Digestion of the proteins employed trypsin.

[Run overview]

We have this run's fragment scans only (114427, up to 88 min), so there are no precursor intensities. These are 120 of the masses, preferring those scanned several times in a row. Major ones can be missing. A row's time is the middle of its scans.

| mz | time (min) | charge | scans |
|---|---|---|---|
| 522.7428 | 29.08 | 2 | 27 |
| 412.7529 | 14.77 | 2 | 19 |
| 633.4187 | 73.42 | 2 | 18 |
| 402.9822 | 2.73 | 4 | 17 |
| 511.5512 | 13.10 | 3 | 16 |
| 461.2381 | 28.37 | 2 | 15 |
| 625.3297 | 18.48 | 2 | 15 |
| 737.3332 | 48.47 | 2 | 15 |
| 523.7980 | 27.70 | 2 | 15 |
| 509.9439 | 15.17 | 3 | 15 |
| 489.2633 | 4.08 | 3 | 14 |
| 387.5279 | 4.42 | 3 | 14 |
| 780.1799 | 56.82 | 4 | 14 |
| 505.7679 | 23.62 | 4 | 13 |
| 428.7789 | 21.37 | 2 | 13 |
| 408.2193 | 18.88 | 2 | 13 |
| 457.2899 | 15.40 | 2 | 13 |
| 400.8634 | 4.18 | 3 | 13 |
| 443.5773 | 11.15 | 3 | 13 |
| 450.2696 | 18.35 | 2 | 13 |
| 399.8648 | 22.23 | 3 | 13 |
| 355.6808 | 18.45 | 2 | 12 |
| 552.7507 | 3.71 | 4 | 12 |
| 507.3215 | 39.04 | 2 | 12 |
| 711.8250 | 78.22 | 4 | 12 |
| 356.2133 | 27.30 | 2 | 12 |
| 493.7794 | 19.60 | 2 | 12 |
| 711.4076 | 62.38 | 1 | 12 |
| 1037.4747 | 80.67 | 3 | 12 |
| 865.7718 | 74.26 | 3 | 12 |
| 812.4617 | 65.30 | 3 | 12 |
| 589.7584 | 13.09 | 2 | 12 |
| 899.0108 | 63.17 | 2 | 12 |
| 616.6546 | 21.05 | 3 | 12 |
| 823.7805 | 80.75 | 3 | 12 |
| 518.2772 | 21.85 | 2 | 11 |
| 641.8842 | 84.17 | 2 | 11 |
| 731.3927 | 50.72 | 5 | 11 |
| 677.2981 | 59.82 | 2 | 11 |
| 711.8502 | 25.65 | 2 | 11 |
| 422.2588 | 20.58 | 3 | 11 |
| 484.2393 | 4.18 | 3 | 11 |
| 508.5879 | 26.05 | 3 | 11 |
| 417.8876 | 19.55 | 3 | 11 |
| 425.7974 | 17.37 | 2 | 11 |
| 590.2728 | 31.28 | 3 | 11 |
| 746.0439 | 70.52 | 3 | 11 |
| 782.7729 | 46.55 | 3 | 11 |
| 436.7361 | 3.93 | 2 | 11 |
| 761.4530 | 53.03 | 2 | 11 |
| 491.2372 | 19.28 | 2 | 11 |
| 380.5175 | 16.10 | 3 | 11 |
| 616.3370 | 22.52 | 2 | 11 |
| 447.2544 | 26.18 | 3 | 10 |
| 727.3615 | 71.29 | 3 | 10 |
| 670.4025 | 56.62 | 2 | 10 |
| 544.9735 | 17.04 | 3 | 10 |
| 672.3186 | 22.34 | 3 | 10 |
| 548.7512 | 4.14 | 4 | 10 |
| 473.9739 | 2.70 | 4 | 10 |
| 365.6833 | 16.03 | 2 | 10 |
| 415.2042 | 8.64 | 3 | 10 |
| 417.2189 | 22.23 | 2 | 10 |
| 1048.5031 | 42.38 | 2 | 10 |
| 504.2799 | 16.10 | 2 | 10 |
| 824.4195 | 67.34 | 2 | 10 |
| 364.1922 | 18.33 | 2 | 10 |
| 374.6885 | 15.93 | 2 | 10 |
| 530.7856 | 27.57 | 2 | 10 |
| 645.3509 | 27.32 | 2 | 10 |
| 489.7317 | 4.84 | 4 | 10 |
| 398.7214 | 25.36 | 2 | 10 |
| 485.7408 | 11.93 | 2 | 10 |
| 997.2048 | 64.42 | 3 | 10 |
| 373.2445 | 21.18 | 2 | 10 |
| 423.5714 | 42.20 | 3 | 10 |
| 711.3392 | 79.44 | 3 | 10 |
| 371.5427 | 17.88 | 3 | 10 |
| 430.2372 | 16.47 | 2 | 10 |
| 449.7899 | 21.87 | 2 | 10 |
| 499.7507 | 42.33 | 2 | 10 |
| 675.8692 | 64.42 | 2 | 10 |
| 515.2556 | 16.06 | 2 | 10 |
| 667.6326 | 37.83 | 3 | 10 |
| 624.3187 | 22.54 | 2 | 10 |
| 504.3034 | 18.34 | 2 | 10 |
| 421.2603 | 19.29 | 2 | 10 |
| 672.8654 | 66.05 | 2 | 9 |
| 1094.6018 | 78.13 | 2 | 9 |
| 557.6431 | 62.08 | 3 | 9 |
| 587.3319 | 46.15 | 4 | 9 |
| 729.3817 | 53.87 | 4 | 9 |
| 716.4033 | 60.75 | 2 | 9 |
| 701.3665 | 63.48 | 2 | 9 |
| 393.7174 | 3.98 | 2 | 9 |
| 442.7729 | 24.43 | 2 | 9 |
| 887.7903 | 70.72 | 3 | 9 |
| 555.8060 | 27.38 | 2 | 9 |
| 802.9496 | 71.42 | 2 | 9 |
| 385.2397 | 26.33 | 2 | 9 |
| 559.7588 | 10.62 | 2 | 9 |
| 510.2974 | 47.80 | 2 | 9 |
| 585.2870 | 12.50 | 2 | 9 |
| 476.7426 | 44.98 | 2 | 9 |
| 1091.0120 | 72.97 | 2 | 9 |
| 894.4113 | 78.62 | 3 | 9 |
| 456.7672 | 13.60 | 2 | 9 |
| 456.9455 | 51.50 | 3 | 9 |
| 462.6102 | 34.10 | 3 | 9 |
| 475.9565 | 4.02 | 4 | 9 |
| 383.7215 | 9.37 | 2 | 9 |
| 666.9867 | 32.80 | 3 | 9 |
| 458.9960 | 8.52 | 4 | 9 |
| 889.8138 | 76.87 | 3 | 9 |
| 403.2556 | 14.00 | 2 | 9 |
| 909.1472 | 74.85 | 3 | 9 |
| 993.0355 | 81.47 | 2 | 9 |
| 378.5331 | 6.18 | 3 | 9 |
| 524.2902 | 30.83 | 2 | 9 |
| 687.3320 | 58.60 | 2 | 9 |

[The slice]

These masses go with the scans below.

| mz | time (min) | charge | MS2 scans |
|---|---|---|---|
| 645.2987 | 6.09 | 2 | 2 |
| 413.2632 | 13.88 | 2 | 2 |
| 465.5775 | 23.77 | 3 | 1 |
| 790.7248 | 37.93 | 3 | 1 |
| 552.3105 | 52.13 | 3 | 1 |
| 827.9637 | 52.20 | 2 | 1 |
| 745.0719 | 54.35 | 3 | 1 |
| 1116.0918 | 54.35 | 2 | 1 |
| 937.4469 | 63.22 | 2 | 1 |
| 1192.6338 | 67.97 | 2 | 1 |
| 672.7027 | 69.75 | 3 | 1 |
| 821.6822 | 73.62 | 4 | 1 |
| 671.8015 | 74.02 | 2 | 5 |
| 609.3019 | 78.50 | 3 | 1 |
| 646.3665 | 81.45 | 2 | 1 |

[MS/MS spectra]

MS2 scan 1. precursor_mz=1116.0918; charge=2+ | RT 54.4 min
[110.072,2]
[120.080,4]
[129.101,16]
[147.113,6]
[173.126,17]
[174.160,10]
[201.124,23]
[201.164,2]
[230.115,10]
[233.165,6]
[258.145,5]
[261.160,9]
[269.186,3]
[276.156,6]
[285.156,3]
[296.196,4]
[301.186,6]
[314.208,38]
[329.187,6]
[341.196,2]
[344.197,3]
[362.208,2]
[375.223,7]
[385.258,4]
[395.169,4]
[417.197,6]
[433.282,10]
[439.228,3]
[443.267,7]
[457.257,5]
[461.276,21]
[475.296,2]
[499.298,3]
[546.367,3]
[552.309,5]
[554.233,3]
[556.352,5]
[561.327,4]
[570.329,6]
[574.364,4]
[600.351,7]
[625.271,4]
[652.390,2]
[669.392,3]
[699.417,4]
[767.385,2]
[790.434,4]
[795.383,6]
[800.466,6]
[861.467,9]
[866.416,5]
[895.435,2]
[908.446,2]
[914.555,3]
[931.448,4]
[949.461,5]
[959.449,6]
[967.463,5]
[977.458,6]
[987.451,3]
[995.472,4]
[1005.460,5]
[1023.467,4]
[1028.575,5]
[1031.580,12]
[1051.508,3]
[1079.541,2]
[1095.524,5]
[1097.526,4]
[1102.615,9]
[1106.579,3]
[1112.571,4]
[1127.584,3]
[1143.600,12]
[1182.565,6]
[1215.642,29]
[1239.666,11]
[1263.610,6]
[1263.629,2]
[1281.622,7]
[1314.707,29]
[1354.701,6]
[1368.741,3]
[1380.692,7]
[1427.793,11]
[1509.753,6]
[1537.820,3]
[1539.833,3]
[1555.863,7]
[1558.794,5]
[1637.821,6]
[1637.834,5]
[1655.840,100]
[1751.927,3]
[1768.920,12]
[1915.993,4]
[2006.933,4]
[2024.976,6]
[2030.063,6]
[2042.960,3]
Proposed peptide: TTLFIPGFDHAGIATQSVVEK
Conf.: very high, 99%
Explained peaks: 110.072 is imm(H); 120.080 is imm(F); 129.101 is y1-H2O; 147.113 is y1; 258.145 is y2-H2O; 276.156 is y2; 344.197 is internal TLF-H2O; 362.208 is internal TLF; 375.223 is y3; 457.257 is y4-NH3; 475.296 is internal TLFI; 554.233 is internal PGFDH; 561.327 is y5; 625.271 is internal PGFDHA; 790.434 is y7; 861.467 is y8; 1031.580 is y10; 1102.615 is y11; 1239.666 is y12; 1354.701 is y13; 1558.794 is y15; 1637.834 is y16-H2O; 1655.840 is y16; 1751.927 is y17-NH3; 1768.920 is y17; 1915.993 is y18

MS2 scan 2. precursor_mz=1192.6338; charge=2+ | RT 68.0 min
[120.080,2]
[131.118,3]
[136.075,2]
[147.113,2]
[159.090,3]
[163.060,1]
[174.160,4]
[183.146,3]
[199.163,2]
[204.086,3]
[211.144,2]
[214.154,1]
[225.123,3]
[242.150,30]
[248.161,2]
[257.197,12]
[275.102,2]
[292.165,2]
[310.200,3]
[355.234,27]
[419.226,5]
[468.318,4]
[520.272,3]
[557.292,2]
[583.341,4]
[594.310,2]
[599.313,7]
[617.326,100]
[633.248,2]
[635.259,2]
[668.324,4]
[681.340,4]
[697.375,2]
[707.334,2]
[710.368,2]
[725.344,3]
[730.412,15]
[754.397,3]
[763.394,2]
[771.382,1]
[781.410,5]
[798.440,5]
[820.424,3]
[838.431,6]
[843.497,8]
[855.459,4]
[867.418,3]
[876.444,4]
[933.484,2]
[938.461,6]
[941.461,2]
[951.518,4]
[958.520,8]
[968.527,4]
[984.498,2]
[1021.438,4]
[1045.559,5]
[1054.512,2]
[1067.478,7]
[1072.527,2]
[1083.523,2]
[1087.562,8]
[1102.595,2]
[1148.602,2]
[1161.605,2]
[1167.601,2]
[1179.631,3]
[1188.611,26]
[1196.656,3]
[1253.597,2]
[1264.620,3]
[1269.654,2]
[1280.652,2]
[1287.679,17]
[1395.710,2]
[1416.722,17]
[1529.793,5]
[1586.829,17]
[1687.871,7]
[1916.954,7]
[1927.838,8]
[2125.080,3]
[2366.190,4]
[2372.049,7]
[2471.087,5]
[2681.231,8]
Proposed peptide: LQLIDNTGLEVTEDLLPTGNTK
Conf.: very high, 99%
Explained peaks: 147.113 is y1; 211.144 is internal LP; 214.154 is a2; 225.123 is b2-NH3; 242.150 is b2; 248.161 is y2; 355.234 is b3; 419.226 is y4; 468.318 is b4; 520.272 is y5; 583.341 is b5; 599.313 is y6-H2O; 617.326 is y6; 730.412 is y7; 781.410 is b7-NH3; 798.440 is b7; 838.431 is b8-NH3; 843.497 is y8; 855.459 is b8; 951.518 is b9-NH3; 958.520 is y9; 1087.562 is y10; 1179.631 is b11-NH3; 1188.611 is y11; 1196.656 is b11; 1287.679 is y12; 1416.722 is y13; 1529.793 is y14; 1586.829 is y15; 1687.871 is y16; 1916.954 is y18

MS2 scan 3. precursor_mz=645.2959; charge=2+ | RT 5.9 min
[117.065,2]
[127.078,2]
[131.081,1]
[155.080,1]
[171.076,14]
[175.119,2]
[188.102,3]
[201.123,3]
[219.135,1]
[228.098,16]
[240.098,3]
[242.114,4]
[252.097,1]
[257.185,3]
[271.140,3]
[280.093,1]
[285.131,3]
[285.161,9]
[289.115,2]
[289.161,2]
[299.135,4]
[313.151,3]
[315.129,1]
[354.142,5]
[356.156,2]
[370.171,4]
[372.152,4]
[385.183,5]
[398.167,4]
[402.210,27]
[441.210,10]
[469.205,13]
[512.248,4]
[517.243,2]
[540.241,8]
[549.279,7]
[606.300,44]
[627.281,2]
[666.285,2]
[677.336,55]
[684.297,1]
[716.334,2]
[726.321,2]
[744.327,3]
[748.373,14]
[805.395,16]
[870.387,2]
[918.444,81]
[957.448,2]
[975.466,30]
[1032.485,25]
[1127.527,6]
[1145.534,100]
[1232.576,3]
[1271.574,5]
Proposed peptide: none found

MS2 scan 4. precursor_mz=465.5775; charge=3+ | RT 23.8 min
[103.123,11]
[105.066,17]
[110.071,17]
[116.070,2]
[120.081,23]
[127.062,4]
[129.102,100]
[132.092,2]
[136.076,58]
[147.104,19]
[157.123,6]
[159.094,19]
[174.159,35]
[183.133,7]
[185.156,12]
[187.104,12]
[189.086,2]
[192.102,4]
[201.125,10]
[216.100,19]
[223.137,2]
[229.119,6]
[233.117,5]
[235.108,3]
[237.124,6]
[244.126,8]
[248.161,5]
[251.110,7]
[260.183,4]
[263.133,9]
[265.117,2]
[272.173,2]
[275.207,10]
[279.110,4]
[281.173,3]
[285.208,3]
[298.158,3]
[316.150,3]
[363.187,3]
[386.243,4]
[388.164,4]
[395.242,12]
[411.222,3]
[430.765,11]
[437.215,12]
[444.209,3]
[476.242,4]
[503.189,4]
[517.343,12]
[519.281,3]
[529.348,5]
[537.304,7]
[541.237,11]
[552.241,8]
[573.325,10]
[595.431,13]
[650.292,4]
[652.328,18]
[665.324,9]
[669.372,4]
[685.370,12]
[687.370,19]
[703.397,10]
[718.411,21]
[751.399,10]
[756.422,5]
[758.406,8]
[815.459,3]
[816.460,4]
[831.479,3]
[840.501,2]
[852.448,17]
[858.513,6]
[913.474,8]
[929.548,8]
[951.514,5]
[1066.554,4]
Proposed peptide: SQLDVTVDFDKK
Conf.: very high, 99%
Explained peaks: 120.081 is imm(F); 129.102 is y1-H2O; 216.100 is b2; 275.207 is y2; 444.209 is b4; 537.304 is y4; 652.328 is y5; 751.399 is y6; 852.448 is y7; 951.514 is y8; 1066.554 is y9

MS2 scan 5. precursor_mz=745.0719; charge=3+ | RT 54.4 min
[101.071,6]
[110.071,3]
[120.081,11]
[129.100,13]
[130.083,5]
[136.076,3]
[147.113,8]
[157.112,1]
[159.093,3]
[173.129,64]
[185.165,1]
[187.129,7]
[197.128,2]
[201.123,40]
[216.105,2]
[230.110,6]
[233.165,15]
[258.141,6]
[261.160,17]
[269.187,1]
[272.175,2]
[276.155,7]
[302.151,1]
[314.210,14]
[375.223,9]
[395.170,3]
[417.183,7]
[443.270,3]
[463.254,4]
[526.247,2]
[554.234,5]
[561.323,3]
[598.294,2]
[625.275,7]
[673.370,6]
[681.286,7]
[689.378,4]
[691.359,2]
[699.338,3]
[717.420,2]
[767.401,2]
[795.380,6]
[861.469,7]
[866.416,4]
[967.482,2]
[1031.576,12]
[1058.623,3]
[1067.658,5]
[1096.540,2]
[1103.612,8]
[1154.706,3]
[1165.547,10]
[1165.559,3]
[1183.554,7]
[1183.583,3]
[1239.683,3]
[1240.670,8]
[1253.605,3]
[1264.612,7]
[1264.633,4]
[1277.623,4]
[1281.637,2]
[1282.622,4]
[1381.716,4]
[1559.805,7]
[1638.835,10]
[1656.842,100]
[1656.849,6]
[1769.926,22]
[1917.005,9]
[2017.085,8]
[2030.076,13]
Proposed peptide: TTLFIPGFDHAGIATQSVVEK via the M+2 peak
Conf.: high, 90%
Explained peaks: 101.071 is imm(Q); 110.071 is imm(H); 120.081 is imm(F); 147.113 is y1; 258.141 is y2-H2O; 276.155 is y2; 375.223 is y3; 463.254 is b4; 561.323 is y5; 689.378 is y6; 861.469 is y8; 1031.576 is y10; 1239.683 is y12

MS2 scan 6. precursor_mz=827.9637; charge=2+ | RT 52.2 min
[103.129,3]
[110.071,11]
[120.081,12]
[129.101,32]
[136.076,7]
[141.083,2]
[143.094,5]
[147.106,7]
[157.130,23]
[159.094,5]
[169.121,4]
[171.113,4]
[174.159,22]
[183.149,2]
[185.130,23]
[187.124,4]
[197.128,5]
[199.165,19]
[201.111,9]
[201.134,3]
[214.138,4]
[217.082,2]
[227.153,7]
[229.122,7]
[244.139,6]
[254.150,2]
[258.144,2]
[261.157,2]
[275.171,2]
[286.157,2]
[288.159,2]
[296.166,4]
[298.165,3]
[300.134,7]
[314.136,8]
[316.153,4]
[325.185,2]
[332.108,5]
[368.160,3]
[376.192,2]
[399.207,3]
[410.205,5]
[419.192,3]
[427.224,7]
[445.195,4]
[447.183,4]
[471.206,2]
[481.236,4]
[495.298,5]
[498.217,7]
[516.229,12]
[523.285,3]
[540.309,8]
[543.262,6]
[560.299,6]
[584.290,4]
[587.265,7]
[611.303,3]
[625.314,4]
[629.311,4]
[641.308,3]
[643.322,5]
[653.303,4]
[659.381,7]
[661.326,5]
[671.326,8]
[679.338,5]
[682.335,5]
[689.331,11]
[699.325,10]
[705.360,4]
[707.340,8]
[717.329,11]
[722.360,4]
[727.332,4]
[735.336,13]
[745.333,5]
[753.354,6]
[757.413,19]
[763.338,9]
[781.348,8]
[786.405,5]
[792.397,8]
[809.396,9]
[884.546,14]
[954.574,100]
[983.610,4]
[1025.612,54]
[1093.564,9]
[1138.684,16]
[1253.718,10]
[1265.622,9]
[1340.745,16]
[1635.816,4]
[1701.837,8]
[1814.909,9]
Proposed peptide: ALESDIAPVVVLASNR via the M+1 peak
Conf.: very high, 99%
Explained peaks: 185.130 is b2; 296.166 is b3-H2O; 332.108 is internal ESD; 376.192 is y3; 445.195 is internal LESD; 498.217 is b5-H2O; 516.229 is b5; 611.303 is b6-H2O; 629.311 is b6; 659.381 is y6; 682.335 is b7-H2O; 954.574 is y9; 1025.612 is y10; 1138.684 is y11; 1253.718 is y12; 1340.745 is y13

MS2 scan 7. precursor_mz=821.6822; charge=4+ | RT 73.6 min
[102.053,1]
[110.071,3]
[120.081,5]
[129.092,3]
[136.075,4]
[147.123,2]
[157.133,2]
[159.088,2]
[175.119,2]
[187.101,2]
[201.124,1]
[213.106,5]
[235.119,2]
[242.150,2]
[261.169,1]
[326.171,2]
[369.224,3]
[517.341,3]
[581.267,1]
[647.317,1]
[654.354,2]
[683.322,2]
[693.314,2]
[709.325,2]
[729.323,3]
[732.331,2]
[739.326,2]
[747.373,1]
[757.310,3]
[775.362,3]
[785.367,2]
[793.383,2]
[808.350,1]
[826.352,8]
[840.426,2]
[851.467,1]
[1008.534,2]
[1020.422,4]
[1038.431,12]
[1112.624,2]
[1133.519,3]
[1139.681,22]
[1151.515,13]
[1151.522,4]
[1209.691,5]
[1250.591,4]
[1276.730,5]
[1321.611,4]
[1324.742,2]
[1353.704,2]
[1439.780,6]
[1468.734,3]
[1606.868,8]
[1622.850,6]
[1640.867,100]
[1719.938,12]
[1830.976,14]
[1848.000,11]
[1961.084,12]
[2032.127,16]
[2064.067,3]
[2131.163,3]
Proposed peptide: HPWEEFPDLVAIQLNDTHPTLAIVELQR via the M+2 peak
Conf.: high, 90%
Explained peaks: 110.071 is imm(H); 120.081 is imm(F); 175.119 is y1; 235.119 is b2; 242.150 is internal IQ; 326.171 is internal PDL; 654.354 is y17+++; 747.373 is b19+++; 808.350 is b6-H2O; 826.352 is b6; 851.467 is y15-H2O++; 1020.422 is b8-H2O; 1038.431 is b8; 1133.519 is b9-H2O; 1139.681 is y10; 1151.515 is b9; 1250.591 is b10; 1276.730 is y11; 1321.611 is b11; 1606.868 is y14; 1719.938 is y15; 1830.976 is y16-NH3; 1848.000 is y16; 1961.084 is y17; 2032.127 is y18; 2131.163 is y19

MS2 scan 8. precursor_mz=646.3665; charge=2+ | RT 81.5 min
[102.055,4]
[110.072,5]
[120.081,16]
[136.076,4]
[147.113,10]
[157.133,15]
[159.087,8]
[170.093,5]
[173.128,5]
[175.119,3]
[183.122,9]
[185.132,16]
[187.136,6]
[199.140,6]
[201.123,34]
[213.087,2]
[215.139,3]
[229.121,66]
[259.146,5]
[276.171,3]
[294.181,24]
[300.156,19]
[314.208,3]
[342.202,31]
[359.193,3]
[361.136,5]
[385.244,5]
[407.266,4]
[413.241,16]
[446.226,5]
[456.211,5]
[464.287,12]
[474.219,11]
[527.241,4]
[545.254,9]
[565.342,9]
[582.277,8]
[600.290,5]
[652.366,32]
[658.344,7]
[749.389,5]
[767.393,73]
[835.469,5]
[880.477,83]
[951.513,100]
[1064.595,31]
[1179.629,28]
Proposed peptide: no peptide assigned
Several fragments fit a peptide of similar m/z: IDIAIDSTGIFK, 2+, precursor 646.86. Ions: 147.113 is y1; 294.181 is y2; 342.202 is b3; 407.266 is y3; 413.241 is b4; 464.287 is y4; 652.366 is y6; 767.393 is y7; 880.477 is y8; 951.513 is y9; 1064.595 is y10; 1179.629 is y11

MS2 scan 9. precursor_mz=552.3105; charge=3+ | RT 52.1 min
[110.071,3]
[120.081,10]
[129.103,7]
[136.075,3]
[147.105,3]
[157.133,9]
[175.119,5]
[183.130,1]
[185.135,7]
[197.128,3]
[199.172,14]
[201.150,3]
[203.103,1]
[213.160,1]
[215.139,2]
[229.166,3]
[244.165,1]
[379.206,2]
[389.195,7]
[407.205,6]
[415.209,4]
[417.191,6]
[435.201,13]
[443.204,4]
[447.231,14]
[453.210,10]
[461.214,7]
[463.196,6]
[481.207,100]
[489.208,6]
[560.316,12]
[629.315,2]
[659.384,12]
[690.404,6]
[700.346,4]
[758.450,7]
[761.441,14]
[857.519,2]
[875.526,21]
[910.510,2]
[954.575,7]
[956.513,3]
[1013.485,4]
Proposed peptide: ALESDIAPVVVLASNR via the M+1 peak
Conf.: very high, 99%
Explained peaks: 157.133 is a2; 175.119 is y1; 447.231 is y4; 560.316 is y5; 629.315 is b6; 659.384 is y6; 700.346 is b7; 758.450 is y7; 857.519 is y8; 954.575 is y9

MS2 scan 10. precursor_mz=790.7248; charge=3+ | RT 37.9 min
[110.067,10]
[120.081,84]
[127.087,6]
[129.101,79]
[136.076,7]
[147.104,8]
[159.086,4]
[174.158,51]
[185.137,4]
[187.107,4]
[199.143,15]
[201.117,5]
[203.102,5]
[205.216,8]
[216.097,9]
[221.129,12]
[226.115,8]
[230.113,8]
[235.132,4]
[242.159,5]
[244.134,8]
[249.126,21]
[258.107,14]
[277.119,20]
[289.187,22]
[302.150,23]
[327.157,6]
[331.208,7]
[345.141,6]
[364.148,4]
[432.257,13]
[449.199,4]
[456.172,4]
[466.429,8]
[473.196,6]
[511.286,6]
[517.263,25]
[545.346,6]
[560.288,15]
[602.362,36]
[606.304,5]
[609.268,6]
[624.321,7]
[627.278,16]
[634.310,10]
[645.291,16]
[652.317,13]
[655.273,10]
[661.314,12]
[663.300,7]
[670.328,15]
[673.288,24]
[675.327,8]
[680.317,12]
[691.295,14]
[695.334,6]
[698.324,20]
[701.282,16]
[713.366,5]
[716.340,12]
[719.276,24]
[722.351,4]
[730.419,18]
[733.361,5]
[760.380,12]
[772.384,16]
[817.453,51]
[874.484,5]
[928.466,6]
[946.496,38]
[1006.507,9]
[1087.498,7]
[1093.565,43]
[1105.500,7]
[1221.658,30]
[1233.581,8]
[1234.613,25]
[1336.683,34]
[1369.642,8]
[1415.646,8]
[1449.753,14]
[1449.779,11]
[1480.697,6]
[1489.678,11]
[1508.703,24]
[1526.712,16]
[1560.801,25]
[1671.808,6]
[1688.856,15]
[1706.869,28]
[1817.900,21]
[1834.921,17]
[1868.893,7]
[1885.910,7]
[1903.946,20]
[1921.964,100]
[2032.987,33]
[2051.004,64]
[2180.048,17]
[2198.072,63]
Proposed peptide: ATFESQEQLDKFESQGLTGVR
Conf.: very high, 99%
Explained peaks: 120.081 is imm(F); 216.097 is internal SQ; 230.113 is internal QE-CO; 258.107 is internal QE; 277.119 is internal FE; 302.150 is b3-H2O; 331.208 is y3; 345.141 is internal ESQ; 364.148 is internal FES; 432.257 is y4; 449.199 is b4; 473.196 is internal SQEQ; 545.346 is y5; 602.362 is y6; 730.419 is y7; 733.361 is y19+++; 817.453 is y8; 946.496 is y9; 1093.565 is y10; 1221.658 is y11; 1336.683 is y12; 1449.779 is y13; 1560.801 is y14-NH3; 1688.856 is y15-H2O; 1706.869 is y15; 1817.900 is y16-NH3; 1834.921 is y16; 1903.946 is y17-H2O; 1921.964 is y17; 2032.987 is y18-H2O; 2051.004 is y18; 2180.048 is y19-H2O; 2198.072 is y19

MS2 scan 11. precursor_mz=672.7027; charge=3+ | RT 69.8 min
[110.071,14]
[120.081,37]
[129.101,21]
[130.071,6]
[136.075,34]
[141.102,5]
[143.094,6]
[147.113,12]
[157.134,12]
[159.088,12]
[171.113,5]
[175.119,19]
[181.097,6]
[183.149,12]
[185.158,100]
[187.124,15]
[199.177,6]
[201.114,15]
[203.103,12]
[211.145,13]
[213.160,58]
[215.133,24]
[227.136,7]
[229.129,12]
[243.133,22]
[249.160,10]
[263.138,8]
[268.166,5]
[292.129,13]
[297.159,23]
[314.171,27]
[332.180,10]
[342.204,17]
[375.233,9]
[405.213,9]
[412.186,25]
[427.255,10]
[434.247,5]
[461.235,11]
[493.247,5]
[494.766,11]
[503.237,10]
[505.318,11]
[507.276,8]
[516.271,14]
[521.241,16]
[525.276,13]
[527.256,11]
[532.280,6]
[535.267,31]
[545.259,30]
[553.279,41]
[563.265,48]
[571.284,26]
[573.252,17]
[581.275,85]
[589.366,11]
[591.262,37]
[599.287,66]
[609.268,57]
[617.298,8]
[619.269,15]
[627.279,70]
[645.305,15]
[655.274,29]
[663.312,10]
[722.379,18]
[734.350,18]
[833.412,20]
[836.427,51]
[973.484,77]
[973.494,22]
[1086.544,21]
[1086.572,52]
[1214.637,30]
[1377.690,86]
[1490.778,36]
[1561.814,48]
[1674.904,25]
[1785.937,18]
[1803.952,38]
Proposed peptide: VLELAIYQLHNFAESIR
Conf.: very high, 99%
Explained peaks: 110.071 is imm(H); 120.081 is imm(F); 136.075 is imm(Y); 175.119 is y1; 213.160 is b2; 314.171 is internal ELA; 342.204 is b3; 375.233 is y3; 405.213 is internal IYQ; 427.255 is internal LELA; 535.267 is y9-NH3++; 722.379 is y6; 836.427 is y7; 973.484 is y8; 1086.572 is y9; 1214.637 is y10; 1377.690 is y11; 1490.778 is y12; 1561.814 is y13; 1674.904 is y14; 1785.937 is y15-H2O; 1803.952 is y15

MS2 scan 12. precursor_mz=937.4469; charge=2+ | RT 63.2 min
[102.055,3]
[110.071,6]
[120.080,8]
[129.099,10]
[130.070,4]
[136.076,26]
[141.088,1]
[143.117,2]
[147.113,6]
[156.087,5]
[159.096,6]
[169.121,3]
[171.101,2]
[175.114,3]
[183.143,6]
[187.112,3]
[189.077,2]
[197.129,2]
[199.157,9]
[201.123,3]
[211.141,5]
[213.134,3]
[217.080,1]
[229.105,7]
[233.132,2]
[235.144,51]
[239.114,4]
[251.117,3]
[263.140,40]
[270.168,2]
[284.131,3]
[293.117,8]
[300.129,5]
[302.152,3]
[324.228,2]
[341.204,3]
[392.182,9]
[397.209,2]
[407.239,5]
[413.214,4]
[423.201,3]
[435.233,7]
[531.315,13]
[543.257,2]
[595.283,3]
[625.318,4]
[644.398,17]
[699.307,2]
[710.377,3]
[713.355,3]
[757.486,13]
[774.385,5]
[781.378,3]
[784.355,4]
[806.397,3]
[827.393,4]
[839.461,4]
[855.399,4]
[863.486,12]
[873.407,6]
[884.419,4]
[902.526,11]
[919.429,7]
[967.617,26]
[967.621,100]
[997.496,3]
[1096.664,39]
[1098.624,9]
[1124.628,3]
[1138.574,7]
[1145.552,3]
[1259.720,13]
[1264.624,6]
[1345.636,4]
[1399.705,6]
Proposed peptide: no confident match

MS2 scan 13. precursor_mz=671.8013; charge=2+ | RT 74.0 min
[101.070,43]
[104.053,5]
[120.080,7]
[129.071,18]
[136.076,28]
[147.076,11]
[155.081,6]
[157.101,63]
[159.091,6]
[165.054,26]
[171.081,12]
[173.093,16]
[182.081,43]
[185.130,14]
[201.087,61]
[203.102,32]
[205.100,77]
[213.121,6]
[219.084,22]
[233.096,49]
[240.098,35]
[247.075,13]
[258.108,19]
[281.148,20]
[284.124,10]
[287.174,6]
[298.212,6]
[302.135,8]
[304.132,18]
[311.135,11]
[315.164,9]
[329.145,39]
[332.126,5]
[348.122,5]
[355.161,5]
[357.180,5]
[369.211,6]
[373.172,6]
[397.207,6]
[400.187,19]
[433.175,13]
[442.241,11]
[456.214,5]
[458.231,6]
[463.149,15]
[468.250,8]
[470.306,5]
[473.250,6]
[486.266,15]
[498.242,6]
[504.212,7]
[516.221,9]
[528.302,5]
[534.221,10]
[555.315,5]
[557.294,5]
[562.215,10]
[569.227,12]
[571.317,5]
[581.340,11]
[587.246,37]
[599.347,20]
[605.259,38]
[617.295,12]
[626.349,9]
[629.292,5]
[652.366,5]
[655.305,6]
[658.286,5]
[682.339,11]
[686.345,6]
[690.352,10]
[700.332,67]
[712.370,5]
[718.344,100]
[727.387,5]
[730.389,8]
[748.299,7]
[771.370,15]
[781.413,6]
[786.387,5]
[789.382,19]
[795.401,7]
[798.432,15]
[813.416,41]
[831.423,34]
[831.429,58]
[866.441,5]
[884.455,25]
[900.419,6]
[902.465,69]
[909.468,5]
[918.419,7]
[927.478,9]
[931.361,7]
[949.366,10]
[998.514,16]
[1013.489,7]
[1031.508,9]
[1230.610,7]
Proposed peptide: DMTDVWSGGIVY
Conf.: high, 90%
Explained peaks: 104.053 is imm(M); 136.076 is imm(Y); 159.091 is imm(W); 182.081 is y1; 219.084 is a2; 247.075 is b2; 281.148 is y2; 348.122 is b3; 463.149 is b4; 534.221 is a5; 562.215 is b5; 748.299 is b6; 931.361 is b9-H2O; 949.366 is b9

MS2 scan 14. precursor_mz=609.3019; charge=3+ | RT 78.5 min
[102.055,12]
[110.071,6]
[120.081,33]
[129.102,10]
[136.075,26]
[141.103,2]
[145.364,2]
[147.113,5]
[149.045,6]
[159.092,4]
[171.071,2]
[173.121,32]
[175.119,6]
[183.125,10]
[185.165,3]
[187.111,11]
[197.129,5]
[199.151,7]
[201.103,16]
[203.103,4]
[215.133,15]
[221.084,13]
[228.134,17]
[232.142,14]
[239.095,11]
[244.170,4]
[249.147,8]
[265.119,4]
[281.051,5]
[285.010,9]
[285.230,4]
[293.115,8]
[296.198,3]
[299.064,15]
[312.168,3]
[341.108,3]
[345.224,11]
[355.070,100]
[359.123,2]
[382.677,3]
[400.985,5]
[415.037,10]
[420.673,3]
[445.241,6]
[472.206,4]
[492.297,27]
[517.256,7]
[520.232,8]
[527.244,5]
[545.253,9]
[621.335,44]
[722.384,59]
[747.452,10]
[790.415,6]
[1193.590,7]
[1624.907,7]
Proposed peptide: GGLYEIEDNLTEFLGR
Conf.: very high, 99%
Explained peaks: 102.055 is imm(E); 120.081 is imm(F); 136.075 is imm(Y); 175.119 is y1; 228.134 is b3; 232.142 is y2; 341.108 is internal EDN-H2O; 345.224 is y3; 359.123 is internal EDN; 472.206 is internal IEDN; 492.297 is y4; 621.335 is y5; 722.384 is y6; 1193.590 is y10

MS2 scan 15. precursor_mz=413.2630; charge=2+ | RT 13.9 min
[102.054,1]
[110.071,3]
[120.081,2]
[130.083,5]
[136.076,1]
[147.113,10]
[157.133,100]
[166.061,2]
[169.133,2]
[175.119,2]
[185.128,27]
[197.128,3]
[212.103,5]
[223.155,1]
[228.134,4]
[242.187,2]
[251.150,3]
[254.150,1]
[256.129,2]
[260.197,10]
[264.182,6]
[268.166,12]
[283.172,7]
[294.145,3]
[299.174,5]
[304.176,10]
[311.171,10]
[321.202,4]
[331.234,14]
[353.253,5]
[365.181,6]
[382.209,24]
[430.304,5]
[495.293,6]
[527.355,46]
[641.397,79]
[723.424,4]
Proposed peptide: AINPVAIK
Conf.: very high, 99%
Explained peaks: 147.113 is y1; 157.133 is a2; 169.133 is internal PV-CO; 185.128 is b2; 197.128 is internal PV; 212.103 is internal NP; 228.134 is internal IN; 242.187 is y2-H2O; 260.197 is y2; 264.182 is y5++; 268.166 is internal PVA; 299.174 is b3; 311.171 is internal NPV; 321.202 is y6++; 331.234 is y3; 382.209 is internal NPVA; 430.304 is y4; 495.293 is b5; 527.355 is y5; 641.397 is y6

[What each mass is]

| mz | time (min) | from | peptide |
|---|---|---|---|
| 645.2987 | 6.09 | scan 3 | not assigned |
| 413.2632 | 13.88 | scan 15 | AINPVAIK |
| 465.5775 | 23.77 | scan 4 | SQLDVTVDFDKK |
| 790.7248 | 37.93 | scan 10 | ATFESQEQLDKFESQGLTGVR |
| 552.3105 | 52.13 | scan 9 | ALESDIAPVVVLASNR via the M+1 peak |
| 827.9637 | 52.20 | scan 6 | ALESDIAPVVVLASNR via the M+1 peak |
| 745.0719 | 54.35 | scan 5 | TTLFIPGFDHAGIATQSVVEK via the M+2 peak |
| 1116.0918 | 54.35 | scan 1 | TTLFIPGFDHAGIATQSVVEK |
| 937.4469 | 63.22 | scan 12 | not assigned |
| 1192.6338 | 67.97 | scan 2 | LQLIDNTGLEVTEDLLPTGNTK |
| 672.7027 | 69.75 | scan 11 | VLELAIYQLHNFAESIR |
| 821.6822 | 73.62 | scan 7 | HPWEEFPDLVAIQLNDTHPTLAIVELQR via the M+2 peak |
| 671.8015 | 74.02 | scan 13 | DMTDVWSGGIVY |
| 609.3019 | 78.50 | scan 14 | GGLYEIEDNLTEFLGR |
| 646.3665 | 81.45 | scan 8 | not assigned |